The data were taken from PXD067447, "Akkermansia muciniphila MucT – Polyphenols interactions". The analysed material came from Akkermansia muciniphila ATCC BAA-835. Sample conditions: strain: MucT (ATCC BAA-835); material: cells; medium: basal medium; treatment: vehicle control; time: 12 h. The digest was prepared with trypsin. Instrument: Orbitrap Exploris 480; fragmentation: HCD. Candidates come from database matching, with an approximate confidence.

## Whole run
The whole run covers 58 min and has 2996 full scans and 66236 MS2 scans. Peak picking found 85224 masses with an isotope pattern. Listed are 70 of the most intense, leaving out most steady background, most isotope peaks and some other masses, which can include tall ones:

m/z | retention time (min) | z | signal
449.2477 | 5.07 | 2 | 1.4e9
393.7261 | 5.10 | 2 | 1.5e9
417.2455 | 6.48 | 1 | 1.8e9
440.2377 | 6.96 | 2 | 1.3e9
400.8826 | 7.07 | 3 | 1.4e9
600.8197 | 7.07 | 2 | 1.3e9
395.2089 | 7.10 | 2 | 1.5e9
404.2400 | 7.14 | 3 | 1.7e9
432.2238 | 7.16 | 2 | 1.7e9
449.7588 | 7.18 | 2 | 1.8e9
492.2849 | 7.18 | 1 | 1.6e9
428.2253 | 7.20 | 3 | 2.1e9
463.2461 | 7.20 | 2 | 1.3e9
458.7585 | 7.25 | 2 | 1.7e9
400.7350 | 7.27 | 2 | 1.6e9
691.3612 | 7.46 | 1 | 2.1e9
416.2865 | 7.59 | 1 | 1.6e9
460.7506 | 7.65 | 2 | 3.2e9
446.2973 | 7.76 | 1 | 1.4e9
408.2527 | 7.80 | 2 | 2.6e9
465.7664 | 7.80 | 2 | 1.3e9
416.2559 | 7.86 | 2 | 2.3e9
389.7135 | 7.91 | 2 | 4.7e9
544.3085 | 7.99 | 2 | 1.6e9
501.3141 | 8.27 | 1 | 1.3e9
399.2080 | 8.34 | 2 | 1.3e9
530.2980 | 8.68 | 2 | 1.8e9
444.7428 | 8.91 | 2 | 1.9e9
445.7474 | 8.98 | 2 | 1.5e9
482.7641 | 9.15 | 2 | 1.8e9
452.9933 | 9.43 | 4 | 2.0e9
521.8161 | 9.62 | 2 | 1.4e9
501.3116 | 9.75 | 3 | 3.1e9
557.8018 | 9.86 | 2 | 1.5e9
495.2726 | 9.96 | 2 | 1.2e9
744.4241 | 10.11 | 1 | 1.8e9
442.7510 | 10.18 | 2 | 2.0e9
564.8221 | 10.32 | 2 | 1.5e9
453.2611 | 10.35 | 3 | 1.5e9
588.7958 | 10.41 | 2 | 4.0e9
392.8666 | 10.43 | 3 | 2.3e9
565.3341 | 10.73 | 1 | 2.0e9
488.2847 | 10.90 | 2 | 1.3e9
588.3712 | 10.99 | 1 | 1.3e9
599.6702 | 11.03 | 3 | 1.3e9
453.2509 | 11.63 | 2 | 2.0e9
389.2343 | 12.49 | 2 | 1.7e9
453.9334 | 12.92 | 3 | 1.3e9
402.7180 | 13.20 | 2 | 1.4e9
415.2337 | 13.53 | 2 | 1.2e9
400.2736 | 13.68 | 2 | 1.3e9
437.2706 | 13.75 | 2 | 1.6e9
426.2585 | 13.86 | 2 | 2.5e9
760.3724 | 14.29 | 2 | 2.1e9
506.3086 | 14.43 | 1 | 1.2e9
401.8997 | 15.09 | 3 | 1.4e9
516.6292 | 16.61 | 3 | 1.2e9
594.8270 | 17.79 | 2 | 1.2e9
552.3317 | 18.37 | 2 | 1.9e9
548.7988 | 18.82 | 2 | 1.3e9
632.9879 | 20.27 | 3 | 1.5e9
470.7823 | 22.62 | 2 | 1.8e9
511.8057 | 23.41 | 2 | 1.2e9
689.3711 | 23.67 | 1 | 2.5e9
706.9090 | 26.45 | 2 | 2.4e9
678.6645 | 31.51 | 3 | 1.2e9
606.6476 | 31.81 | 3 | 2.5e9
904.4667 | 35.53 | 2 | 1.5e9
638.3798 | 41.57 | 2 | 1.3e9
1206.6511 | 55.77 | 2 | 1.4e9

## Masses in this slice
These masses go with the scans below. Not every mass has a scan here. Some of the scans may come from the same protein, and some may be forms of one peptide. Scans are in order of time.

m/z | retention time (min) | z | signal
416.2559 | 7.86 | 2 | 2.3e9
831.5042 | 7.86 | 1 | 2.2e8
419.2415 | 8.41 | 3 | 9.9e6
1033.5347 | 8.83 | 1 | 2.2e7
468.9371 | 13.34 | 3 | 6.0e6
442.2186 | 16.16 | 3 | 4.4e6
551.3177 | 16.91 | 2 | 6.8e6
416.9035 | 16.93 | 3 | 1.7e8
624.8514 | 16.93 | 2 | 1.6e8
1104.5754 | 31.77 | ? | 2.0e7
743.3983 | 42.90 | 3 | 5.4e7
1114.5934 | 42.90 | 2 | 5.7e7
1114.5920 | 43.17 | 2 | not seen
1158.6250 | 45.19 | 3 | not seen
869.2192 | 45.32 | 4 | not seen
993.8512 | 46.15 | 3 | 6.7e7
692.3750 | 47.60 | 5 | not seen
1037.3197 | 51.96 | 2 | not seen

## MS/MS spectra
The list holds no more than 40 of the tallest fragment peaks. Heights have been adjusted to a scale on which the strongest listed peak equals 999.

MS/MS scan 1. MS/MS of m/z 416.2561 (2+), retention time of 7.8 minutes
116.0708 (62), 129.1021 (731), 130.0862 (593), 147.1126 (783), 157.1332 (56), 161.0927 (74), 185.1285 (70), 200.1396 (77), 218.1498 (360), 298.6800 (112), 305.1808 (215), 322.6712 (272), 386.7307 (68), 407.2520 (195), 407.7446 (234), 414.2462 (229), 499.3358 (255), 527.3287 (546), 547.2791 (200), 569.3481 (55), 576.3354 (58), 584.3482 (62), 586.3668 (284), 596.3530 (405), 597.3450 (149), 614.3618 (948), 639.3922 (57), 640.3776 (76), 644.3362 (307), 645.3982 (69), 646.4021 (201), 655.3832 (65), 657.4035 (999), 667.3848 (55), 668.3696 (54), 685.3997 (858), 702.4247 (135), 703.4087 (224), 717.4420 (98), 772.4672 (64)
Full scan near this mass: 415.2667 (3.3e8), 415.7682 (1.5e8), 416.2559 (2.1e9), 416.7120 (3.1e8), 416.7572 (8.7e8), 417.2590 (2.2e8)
Shortlist: {"RVTGLSAK": "firm"}
Labelled peaks:
116.0708 62 none
129.1021 731 y1-H2O
130.0862 593 y1-NH3
147.1126 783 y1
157.1332 56 none
161.0927 74 none
185.1285 70 none
200.1396 77 y2-H2O
218.1498 360 y2
298.6800 112 b6-H2O(2+)
305.1808 215 y3
322.6712 272 none
386.7307 68 none
407.2520 195 prec-H2O(2+)
407.7446 234 prec-NH3(2+)
414.2462 229 b4
499.3358 255 a5
527.3287 546 b5
547.2791 200 none
569.3481 55 none
576.3354 58 y6
584.3482 62 none
586.3668 284 a6
596.3530 405 b6-H2O
597.3450 149 none
614.3618 948 b6
639.3922 57 none
640.3776 76 none
644.3362 307 none
645.3982 69 none
646.4021 201 none
655.3832 65 none
657.4035 999 a7
667.3848 55 b7-H2O
668.3696 54 b7-NH3
685.3997 858 b7
702.4247 135 none
703.4087 224 none
717.4420 98 none
772.4672 64 none

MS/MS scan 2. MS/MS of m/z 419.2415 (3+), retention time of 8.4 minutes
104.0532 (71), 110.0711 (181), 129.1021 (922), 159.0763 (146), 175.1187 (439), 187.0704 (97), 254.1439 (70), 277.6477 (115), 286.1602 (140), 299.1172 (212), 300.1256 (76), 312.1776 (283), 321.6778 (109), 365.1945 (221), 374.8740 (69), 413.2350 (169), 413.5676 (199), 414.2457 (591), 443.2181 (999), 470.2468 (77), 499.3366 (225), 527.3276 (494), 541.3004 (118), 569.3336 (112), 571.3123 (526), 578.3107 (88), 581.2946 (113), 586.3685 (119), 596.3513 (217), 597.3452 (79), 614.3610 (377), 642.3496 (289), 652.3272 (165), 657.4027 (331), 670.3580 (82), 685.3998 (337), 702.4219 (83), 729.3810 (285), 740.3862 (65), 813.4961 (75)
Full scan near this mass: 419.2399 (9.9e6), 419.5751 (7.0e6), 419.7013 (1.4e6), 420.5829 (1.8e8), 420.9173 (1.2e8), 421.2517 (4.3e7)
Compared with scan 1, this peptide measures about 424.21 Da heavier. Recurring here: that scan's b4, b5, b6 and b7. Moved by the same mass: that scan's y1 to 571.3123 (y4 here), y2 to 642.3496 (y5 here), y3 to 729.3810 (y6 here).
Shortlist: {"RVTGLSAKMHR": "firm"}
Labelled peaks:
104.0532 71 Imm-M
110.0711 181 Imm-H
129.1021 922 none
159.0763 146 int TG
175.1187 439 y1
187.0704 97 none
254.1439 70 none
277.6477 115 y4-NH3(2+)
286.1602 140 y4(2+)
299.1172 212 none
300.1256 76 none
312.1776 283 y2
321.6778 109 y5(2+)
365.1945 221 y6(2+)
374.8740 69 none
413.2350 169 prec-H2O(3+)
413.5676 199 prec-NH3(3+)
414.2457 591 b4
443.2181 999 y3
470.2468 77 none
499.3366 225 a5
527.3276 494 b5
541.3004 118 b10(2+)
569.3336 112 none
571.3123 526 y4
578.3107 88 none
581.2946 113 none
586.3685 119 a6
596.3513 217 b6-H2O
597.3452 79 none
614.3610 377 b6
642.3496 289 y5
652.3272 165 none
657.4027 331 a7
670.3580 82 none
685.3998 337 b7
702.4219 83 none
729.3810 285 y6
740.3862 65 none
813.4961 75 b8

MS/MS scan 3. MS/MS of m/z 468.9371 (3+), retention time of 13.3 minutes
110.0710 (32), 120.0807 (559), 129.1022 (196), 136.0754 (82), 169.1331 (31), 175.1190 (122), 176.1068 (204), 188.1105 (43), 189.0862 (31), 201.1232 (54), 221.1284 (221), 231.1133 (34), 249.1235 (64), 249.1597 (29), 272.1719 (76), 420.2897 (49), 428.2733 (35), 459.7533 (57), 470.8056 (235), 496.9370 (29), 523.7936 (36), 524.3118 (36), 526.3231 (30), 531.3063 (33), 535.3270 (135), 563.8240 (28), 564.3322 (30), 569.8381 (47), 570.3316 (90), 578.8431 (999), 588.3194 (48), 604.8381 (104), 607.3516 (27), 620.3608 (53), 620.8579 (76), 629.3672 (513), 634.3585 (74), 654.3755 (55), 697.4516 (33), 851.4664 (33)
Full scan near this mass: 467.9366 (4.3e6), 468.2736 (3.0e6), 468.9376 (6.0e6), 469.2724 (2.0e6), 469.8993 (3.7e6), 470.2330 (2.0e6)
Shortlist: {"FTSETGKILPRR": "firm"}
Labelled peaks:
110.0710 32 none
120.0807 559 Imm-F
129.1022 196 none
136.0754 82 none
169.1331 31 none
175.1190 122 y1
176.1068 204 none
188.1105 43 none
189.0862 31 int TS
201.1232 54 none
221.1284 221 a2
231.1133 34 b2-H2O
249.1235 64 b2
249.1597 29 none
272.1719 76 none
420.2897 49 none
428.2733 35 y3
459.7533 57 none
470.8056 235 y8(2+)
496.9370 29 none
523.7936 36 none
524.3118 36 none
526.3231 30 y9-H2O(2+)
531.3063 33 none
535.3270 135 y9(2+)
563.8240 28 none
564.3322 30 none
569.8381 47 y10-H2O(2+)
570.3316 90 y10-NH3(2+)
578.8431 999 y10(2+)
588.3194 48 none
604.8381 104 none
607.3516 27 none
620.3608 53 y11-H2O(2+)
620.8579 76 y11-NH3(2+)
629.3672 513 y11(2+)
634.3585 74 none
654.3755 55 none
697.4516 33 none
851.4664 33 none

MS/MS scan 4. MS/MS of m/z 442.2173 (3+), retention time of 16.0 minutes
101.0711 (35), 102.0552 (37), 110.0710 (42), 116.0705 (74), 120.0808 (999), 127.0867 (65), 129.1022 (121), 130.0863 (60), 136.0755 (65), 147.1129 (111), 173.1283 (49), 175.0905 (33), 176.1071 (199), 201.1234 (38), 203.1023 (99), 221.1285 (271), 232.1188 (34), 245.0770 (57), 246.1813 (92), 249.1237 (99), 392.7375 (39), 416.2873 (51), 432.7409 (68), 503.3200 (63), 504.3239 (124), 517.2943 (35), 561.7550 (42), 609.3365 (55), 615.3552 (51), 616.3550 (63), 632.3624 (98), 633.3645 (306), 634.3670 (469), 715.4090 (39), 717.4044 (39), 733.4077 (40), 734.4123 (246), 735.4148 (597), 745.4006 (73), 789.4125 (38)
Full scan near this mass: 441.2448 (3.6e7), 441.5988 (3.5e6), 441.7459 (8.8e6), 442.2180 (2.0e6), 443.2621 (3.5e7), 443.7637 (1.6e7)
Shortlist: no reliable match

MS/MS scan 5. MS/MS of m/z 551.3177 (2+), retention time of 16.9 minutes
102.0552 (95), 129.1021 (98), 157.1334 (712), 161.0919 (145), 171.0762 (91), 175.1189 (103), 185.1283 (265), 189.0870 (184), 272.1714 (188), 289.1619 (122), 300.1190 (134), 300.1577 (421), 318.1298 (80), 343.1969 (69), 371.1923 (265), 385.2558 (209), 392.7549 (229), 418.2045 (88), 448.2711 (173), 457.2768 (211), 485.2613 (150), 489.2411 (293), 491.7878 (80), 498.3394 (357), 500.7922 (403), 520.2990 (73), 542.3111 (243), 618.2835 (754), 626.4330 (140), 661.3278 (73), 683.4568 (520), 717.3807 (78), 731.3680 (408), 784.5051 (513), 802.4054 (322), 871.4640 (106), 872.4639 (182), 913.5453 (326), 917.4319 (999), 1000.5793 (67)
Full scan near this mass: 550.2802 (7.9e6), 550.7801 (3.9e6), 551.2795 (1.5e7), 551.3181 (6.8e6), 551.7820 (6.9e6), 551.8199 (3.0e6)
Shortlist: {"TSETGKILPR": "firm"}
Labelled peaks:
102.0552 95 Imm-E
129.1021 98 none
157.1334 712 none
161.0919 145 a2
171.0762 91 b2-H2O
175.1189 103 y1
185.1283 265 none
189.0870 184 b2
272.1714 188 y2
289.1619 122 none
300.1190 134 b3-H2O
300.1577 421 none
318.1298 80 b3
343.1969 69 none
371.1923 265 none
385.2558 209 y3
392.7549 229 y7(2+)
418.2045 88 none
448.2711 173 y8-H2O(2+)
457.2768 211 y8(2+)
485.2613 150 none
489.2411 293 none
491.7878 80 y9-H2O(2+)
498.3394 357 y4
500.7922 403 y9(2+)
520.2990 73 none
542.3111 243 prec-H2O(2+)
618.2835 754 none
626.4330 140 y5
661.3278 73 none
683.4568 520 y6
717.3807 78 b7
731.3680 408 none
784.5051 513 y7
802.4054 322 none
871.4640 106 none
872.4639 182 none
913.5453 326 y8
917.4319 999 none
1000.5793 67 y9

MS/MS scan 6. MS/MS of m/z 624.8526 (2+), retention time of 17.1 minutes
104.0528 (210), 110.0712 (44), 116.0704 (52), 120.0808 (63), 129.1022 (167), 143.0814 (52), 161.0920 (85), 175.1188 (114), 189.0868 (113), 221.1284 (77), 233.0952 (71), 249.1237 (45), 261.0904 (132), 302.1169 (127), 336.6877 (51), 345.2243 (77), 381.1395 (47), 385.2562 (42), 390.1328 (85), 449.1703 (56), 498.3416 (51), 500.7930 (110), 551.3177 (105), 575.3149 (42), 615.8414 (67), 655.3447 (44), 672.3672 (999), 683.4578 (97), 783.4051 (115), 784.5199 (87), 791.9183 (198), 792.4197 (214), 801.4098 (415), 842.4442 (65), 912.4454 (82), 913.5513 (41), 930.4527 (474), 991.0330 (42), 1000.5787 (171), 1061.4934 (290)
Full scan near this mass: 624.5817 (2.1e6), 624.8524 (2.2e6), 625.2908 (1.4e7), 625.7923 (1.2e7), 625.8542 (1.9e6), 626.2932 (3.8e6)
Against scan 5, this peptide measures about 147.07 Da heavier. The two peak together, so the shorter may have broken off the longer in the ion source. Shared peaks include that scan's y1, y3, y4, y6, y8, y9 and y9(2+).
Shortlist: {"FTSETGKILPR": "firm"}
Labelled peaks:
104.0528 210 none
110.0712 44 none
116.0704 52 none
120.0808 63 Imm-F
129.1022 167 none
143.0814 52 none
161.0920 85 none
175.1188 114 y1
189.0868 113 none
221.1284 77 a2
233.0952 71 none
249.1237 45 b2
261.0904 132 none
302.1169 127 none
336.6877 51 none
345.2243 77 none
381.1395 47 none
385.2562 42 y3
390.1328 85 none
449.1703 56 none
498.3416 51 y4
500.7930 110 y9(2+)
551.3177 105 y10(2+)
575.3149 42 none
615.8414 67 prec-H2O(2+)
655.3447 44 none
672.3672 999 none
683.4578 97 y6
783.4051 115 none
784.5199 87 none
791.9183 198 none
792.4197 214 none
801.4098 415 none
842.4442 65 none
912.4454 82 none
913.5513 41 y8
930.4527 474 none
991.0330 42 none
1000.5787 171 y9
1061.4934 290 none
Another precursor seems to contribute: STMEEPTEGLR, 2+, precursor 625.29. Ions: b2 189.0868, y3 345.2243, b4 449.1703, y5 575.3149, y6 672.3672, y7 801.4098, y8 930.4527, y9 1061.4934

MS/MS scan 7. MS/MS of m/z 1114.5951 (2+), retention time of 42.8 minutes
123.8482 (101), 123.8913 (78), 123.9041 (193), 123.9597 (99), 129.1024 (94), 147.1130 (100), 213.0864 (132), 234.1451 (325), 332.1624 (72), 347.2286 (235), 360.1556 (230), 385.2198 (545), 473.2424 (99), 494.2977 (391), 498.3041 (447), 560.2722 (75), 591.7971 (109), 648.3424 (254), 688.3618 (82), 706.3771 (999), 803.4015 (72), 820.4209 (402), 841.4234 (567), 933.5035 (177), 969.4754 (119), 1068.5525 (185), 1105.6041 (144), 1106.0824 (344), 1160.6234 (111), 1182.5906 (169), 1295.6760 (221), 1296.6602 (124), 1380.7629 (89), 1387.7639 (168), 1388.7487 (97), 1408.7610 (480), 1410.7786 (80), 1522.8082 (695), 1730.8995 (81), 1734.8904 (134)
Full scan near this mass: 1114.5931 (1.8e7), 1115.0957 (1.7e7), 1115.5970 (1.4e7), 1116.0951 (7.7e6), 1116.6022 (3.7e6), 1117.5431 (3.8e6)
Shortlist: {"RLDIPMDQVNLLNPDFLSK": "firm"}
Labelled peaks:
123.8482 101 none
123.8913 78 none
123.9041 193 none
123.9597 99 none
129.1024 94 y1-H2O
147.1130 100 y1
213.0864 132 int PD
234.1451 325 y2
332.1624 72 none
347.2286 235 y3
360.1556 230 int PDF
385.2198 545 b3
473.2424 99 int PDFL
494.2977 391 y4
498.3041 447 b4
560.2722 75 int PDFLS
591.7971 109 b10(2+)
648.3424 254 b11(2+)
688.3618 82 y6-H2O
706.3771 999 y6
803.4015 72 y7-NH3
820.4209 402 y7
841.4234 567 b7
933.5035 177 y8
969.4754 119 b8
1068.5525 185 b9
1105.6041 144 none
1106.0824 344 prec-NH3(2+)
1160.6234 111 y10
1182.5906 169 b10
1295.6760 221 b11
1296.6602 124 none
1380.7629 89 a12
1387.7639 168 y12
1388.7487 97 none
1408.7610 480 b12
1410.7786 80 none
1522.8082 695 b13
1730.8995 81 none
1734.8904 134 b15

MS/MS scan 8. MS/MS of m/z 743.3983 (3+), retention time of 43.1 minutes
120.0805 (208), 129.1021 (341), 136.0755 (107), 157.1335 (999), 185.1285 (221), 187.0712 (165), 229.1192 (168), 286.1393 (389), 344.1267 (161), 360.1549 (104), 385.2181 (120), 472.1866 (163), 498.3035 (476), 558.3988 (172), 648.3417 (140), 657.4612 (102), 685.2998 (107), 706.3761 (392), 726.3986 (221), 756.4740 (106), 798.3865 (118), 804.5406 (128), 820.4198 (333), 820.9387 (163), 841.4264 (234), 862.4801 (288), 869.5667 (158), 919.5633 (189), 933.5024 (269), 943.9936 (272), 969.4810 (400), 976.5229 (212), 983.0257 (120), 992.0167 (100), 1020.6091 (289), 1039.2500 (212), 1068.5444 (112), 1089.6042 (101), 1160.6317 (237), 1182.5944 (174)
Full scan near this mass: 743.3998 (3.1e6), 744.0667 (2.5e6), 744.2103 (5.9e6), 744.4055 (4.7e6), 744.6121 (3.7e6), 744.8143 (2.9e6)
Same neutral mass as scan 7, in a different charge state and at about the same time. Recurring here: scan 7's b8, b9, b10, b11(2+), y6, y7, y8 and y10.
Shortlist: {"RLDIPMDQVNLLNPDFLSK": "firm"}
Labelled peaks:
120.0805 208 Imm-F
129.1021 341 y1-H2O
136.0755 107 none
157.1335 999 none
185.1285 221 none
187.0712 165 none
229.1192 168 none
286.1393 389 none
344.1267 161 int PMD
360.1549 104 int PDF
385.2181 120 b3
472.1866 163 int PMDQ
498.3035 476 b4
558.3988 172 none
648.3417 140 b11(2+)
657.4612 102 none
685.2998 107 int PMDQVN
706.3761 392 y6
726.3986 221 b6
756.4740 106 none
798.3865 118 none
804.5406 128 none
820.4198 333 y7
820.9387 163 none
841.4264 234 b7
862.4801 288 none
869.5667 158 none
919.5633 189 none
933.5024 269 y8
943.9936 272 none
969.4810 400 b8
976.5229 212 none
983.0257 120 none
992.0167 100 none
1020.6091 289 none
1039.2500 212 none
1068.5444 112 b9
1089.6042 101 none
1160.6317 237 y10
1182.5944 174 b10
Another precursor seems to contribute: AIGEVMPNLKGSLNGASFRVPTPTGSLTDFVAVLKK, 5+, precursor 743.81. Ions: b2 185.1285, y5 558.3988, y6 657.4612, y8 919.5633, y9 1020.6091

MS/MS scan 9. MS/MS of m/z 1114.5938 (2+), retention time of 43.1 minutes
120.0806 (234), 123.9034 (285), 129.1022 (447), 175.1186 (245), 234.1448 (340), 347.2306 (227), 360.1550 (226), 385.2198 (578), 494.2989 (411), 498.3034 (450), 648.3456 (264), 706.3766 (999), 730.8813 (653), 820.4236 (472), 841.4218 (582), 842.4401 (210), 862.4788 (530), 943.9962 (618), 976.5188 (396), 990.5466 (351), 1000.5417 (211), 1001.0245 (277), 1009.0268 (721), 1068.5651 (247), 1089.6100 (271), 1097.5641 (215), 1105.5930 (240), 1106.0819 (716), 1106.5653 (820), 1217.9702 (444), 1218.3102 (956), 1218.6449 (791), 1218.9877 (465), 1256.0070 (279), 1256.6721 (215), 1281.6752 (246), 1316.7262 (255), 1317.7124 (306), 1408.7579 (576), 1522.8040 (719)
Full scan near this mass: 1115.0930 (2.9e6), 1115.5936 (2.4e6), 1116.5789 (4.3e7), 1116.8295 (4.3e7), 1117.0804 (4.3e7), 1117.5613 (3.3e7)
Same neutral mass as scan 8, in a different charge state and at about the same time. Recurring here: scan 8's b3, b4, b7, b9, b11(2+), y6 and y7.
Shortlist: {"RLDIPMDQVNLLNPDFLSK": "firm"}
Labelled peaks:
120.0806 234 Imm-F
123.9034 285 none
129.1022 447 y1-H2O
175.1186 245 none
234.1448 340 y2
347.2306 227 y3
360.1550 226 int PDF
385.2198 578 b3
494.2989 411 y4
498.3034 450 b4
648.3456 264 b11(2+)
706.3766 999 y6
730.8813 653 none
820.4236 472 y7
841.4218 582 b7
842.4401 210 none
862.4788 530 none
943.9962 618 none
976.5188 396 none
990.5466 351 none
1000.5417 211 none
1001.0245 277 none
1009.0268 721 none
1068.5651 247 b9
1089.6100 271 none
1097.5641 215 none
1105.5930 240 prec-H2O(2+)
1106.0819 716 prec-NH3(2+)
1106.5653 820 none
1217.9702 444 none
1218.3102 956 none
1218.6449 791 none
1218.9877 465 none
1256.0070 279 none
1256.6721 215 none
1281.6752 246 none
1316.7262 255 none
1317.7124 306 none
1408.7579 576 b12
1522.8040 719 b13

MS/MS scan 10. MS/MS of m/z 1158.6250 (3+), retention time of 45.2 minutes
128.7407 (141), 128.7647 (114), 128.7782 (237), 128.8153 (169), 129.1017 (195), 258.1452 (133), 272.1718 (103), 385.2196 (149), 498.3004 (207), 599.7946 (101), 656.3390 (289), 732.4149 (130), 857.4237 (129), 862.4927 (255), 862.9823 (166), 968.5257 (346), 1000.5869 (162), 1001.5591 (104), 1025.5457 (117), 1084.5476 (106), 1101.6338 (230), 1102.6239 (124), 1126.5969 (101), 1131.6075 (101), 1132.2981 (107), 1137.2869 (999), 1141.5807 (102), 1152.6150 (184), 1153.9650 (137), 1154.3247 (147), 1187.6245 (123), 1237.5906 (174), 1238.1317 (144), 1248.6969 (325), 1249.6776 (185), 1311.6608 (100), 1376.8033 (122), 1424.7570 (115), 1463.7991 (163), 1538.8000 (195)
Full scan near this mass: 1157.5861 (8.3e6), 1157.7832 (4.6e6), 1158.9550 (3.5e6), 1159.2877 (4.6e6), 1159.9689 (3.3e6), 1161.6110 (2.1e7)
Shortlist: {"RLDIPM[+15.9949]DQVNLLNPDFLSKFTSETGKILPR": "firm"}
Labelled peaks:
128.7407 141 none
128.7647 114 none
128.7782 237 none
128.8153 169 none
129.1017 195 none
258.1452 133 none
272.1718 103 y2
385.2196 149 b3
498.3004 207 b4
599.7946 101 b10(2+)
656.3390 289 b11(2+)
732.4149 130 y13(2+)
857.4237 129 b7
862.4927 255 y15(2+)
862.9823 166 none
968.5257 346 y17(2+)
1000.5869 162 y9
1001.5591 104 none
1025.5457 117 y18(2+)
1084.5476 106 b9
1101.6338 230 y10
1102.6239 124 none
1126.5969 101 none
1131.6075 101 none
1132.2981 107 none
1137.2869 999 prec-CH4SO(3+)
1141.5807 102 none
1152.6150 184 prec-H2O(3+)
1153.9650 137 none
1154.3247 147 none
1187.6245 123 none
1237.5906 174 none
1238.1317 144 none
1248.6969 325 y11
1249.6776 185 none
1311.6608 100 b11
1376.8033 122 y12
1424.7570 115 b12
1463.7991 163 y13
1538.8000 195 b13

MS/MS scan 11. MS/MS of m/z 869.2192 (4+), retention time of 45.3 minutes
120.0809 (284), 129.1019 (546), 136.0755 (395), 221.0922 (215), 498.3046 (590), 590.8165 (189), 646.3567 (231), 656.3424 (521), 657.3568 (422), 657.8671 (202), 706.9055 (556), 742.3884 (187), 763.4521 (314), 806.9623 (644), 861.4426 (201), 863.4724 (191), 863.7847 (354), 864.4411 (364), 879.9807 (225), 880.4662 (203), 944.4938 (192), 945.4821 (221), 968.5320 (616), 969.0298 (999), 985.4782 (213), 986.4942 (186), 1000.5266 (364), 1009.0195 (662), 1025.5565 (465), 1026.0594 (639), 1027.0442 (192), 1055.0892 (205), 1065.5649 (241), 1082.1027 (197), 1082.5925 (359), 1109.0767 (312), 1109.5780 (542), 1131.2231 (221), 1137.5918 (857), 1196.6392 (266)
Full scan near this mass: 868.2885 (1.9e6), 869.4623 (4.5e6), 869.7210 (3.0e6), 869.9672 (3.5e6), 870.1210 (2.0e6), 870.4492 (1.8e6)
Same neutral mass as scan 10, at another charge and at about the same time. Recurring here: scan 10's b4, b11(2+), y17(2+) and y18(2+).
Shortlist: {"RLDIPM[+15.9949]DQVNLLNPDFLSKFTSETGKILPR": "tentative"}
Labelled peaks:
120.0809 284 Imm-F
129.1019 546 none
136.0755 395 none
221.0922 215 none
498.3046 590 b4
590.8165 189 none
646.3567 231 none
656.3424 521 b11(2+)
657.3568 422 none
657.8671 202 none
706.9055 556 none
742.3884 187 b6
763.4521 314 none
806.9623 644 none
861.4426 201 none
863.4724 191 none
863.7847 354 none
864.4411 364 none
879.9807 225 none
880.4662 203 none
944.4938 192 none
945.4821 221 none
968.5320 616 y17(2+)
969.0298 999 y17(2+)+i
985.4782 213 b8
986.4942 186 none
1000.5266 364 none
1009.0195 662 none
1025.5565 465 y18(2+)
1026.0594 639 y18(2+)+i
1027.0442 192 none
1055.0892 205 none
1065.5649 241 none
1082.1027 197 y19(2+)
1082.5925 359 none
1109.0767 312 none
1109.5780 542 none
1131.2231 221 none
1137.5918 857 none
1196.6392 266 none

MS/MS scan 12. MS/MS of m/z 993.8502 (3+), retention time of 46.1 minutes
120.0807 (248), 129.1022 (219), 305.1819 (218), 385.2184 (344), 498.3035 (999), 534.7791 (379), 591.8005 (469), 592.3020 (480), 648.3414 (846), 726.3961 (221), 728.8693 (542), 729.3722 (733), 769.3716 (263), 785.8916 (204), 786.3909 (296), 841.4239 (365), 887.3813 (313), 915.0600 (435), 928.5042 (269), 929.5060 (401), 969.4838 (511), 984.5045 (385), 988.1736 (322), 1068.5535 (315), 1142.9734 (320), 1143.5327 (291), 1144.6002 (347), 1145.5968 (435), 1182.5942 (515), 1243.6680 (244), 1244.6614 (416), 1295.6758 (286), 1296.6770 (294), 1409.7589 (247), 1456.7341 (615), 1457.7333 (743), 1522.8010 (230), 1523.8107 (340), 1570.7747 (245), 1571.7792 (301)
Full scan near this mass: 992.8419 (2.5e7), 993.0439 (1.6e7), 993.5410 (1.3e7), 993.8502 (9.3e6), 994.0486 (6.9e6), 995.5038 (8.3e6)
Shortlist: {"RLDIPMDQVNLLNPDFLSKFTSETGK picked at isotope +1": "good"}
Labelled peaks:
120.0807 248 Imm-F
129.1022 219 y1-H2O
305.1819 218 y3
385.2184 344 b3
498.3035 999 b4
534.7791 379 b9(2+)
591.8005 469 b10(2+)
592.3020 480 b10(2+)+i
648.3414 846 b11(2+)
726.3961 221 b6
728.8693 542 y13(2+)
729.3722 733 y13(2+)+i
769.3716 263 y7
785.8916 204 y14(2+)
786.3909 296 y14(2+)+i
841.4239 365 b7
887.3813 313 none
915.0600 435 none
928.5042 269 none
929.5060 401 none
969.4838 511 b8
984.5045 385 y9
988.1736 322 none
1068.5535 315 b9
1142.9734 320 none
1143.5327 291 none
1144.6002 347 none
1145.5968 435 none
1182.5942 515 b10
1243.6680 244 none
1244.6614 416 y11
1295.6758 286 b11
1296.6770 294 b11+i
1409.7589 247 none
1456.7341 615 y13
1457.7333 743 y13+i
1522.8010 230 b13
1523.8107 340 b13+i
1570.7747 245 y14
1571.7792 301 y14+i

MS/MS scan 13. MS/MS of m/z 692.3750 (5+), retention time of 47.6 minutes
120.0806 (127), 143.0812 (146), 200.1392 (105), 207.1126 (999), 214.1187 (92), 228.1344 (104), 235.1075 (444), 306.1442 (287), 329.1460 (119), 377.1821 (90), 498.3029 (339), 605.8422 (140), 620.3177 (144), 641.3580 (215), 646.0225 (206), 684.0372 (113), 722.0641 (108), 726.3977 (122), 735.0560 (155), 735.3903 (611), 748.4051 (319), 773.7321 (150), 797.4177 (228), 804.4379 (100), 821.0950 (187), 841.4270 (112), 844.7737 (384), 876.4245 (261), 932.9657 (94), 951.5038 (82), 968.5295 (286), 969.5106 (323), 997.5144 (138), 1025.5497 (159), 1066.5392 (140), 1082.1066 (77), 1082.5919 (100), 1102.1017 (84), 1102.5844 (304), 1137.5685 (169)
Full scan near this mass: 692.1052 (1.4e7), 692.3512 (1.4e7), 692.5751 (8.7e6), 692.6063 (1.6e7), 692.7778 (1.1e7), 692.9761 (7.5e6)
Against scan 10, the neutral mass is about 16.01 Da lighter. Recurring here: that scan's b4, y17(2+) and y18(2+). Shifted by that mass: that scan's b7 to 841.4270.
Shortlist: {"RLDIPMDQVNLLNPDFLSKFTSETGKILPR": "tentative"}
Labelled peaks:
120.0806 127 Imm-F
143.0812 146 none
200.1392 105 none
207.1126 999 none
214.1187 92 none
228.1344 104 none
235.1075 444 none
306.1442 287 none
329.1460 119 none
377.1821 90 none
498.3029 339 b4
605.8422 140 none
620.3177 144 none
641.3580 215 none
646.0225 206 y17(3+)
684.0372 113 y18(3+)
722.0641 108 none
726.3977 122 b6
735.0560 155 none
735.3903 611 none
748.4051 319 none
773.7321 150 none
797.4177 228 none
804.4379 100 none
821.0950 187 none
841.4270 112 b7
844.7737 384 none
876.4245 261 none
932.9657 94 b16-NH3(2+)
951.5038 82 none
968.5295 286 y17(2+)
969.5106 323 none
997.5144 138 none
1025.5497 159 y18(2+)
1066.5392 140 none
1082.1066 77 none
1082.5919 100 none
1102.1017 84 none
1102.5844 304 none
1137.5685 169 none
Another precursor seems to contribute: SFAAADPLTDKIGQNVADFLAADMKR, 4+, precursor 692.11. Ions: b2 235.1075, b3 306.1442, b4 377.1821, y5 620.3177, y7 804.4379, y8 951.5038, y9 1066.5392, y10 1137.5685

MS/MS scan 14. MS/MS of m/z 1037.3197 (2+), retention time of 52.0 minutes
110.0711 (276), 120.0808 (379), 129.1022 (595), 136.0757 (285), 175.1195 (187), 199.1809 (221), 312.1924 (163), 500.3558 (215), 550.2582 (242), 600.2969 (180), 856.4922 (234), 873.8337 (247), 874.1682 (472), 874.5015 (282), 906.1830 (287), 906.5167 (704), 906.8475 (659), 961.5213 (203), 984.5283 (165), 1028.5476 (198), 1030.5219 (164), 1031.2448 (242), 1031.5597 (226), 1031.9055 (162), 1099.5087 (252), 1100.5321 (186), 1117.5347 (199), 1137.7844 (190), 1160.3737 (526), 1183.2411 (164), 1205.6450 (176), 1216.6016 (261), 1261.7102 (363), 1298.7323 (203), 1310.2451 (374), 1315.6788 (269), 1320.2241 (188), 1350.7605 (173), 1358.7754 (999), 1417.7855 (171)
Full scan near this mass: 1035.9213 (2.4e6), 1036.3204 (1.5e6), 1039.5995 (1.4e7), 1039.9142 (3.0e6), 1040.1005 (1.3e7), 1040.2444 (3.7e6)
Shortlist: none found

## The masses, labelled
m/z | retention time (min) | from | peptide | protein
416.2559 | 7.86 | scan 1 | RVTGLSAK | Small ribosomal subunit protein bS18 (B2ULP5)
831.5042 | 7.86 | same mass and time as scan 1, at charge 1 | RVTGLSAK | Small ribosomal subunit protein bS18 (B2ULP5)
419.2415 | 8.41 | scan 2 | RVTGLSAKMHR | Small ribosomal subunit protein bS18 (B2ULP5)
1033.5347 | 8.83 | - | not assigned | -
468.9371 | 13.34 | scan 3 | FTSETGKILPRR | Small ribosomal subunit protein bS18 (B2ULP5)
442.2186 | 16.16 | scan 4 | not assigned | -
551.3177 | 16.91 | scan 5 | TSETGKILPR | Small ribosomal subunit protein bS18 (B2ULP5)
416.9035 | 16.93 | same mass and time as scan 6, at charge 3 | FTSETGKILPR | Small ribosomal subunit protein bS18 (B2ULP5)
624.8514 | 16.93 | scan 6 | FTSETGKILPR | Small ribosomal subunit protein bS18 (B2ULP5)
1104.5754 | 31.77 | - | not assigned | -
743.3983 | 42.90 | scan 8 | RLDIPMDQVNLLNPDFLSK | Small ribosomal subunit protein bS18 (B2ULP5)
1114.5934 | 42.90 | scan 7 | RLDIPMDQVNLLNPDFLSK | Small ribosomal subunit protein bS18 (B2ULP5)
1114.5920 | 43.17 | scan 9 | RLDIPMDQVNLLNPDFLSK | Small ribosomal subunit protein bS18 (B2ULP5)
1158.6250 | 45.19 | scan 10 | RLDIPM[+15.9949]DQVNLLNPDFLSKFTSETGKILPR | Small ribosomal subunit protein bS18 (B2ULP5)
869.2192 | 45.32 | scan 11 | RLDIPM[+15.9949]DQVNLLNPDFLSKFTSETGKILPR (uncertain) | Small ribosomal subunit protein bS18 (B2ULP5), if the peptide is right
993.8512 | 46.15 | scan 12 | RLDIPMDQVNLLNPDFLSKFTSETGK picked at isotope +1 | Small ribosomal subunit protein bS18 (B2ULP5)
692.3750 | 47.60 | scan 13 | RLDIPMDQVNLLNPDFLSKFTSETGKILPR (uncertain) | Small ribosomal subunit protein bS18 (B2ULP5), if the peptide is right
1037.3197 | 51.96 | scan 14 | not assigned | -

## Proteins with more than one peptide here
- Scans 1, 2, 3, 5, 6, 7, 8, 9, 10 and 12: 8 peptides of Small ribosomal subunit protein bS18 (Amuc_0094, B2ULP5). These scans cover residues 25-65 of its 81 residues. Scans 11 and 13 may belong here too.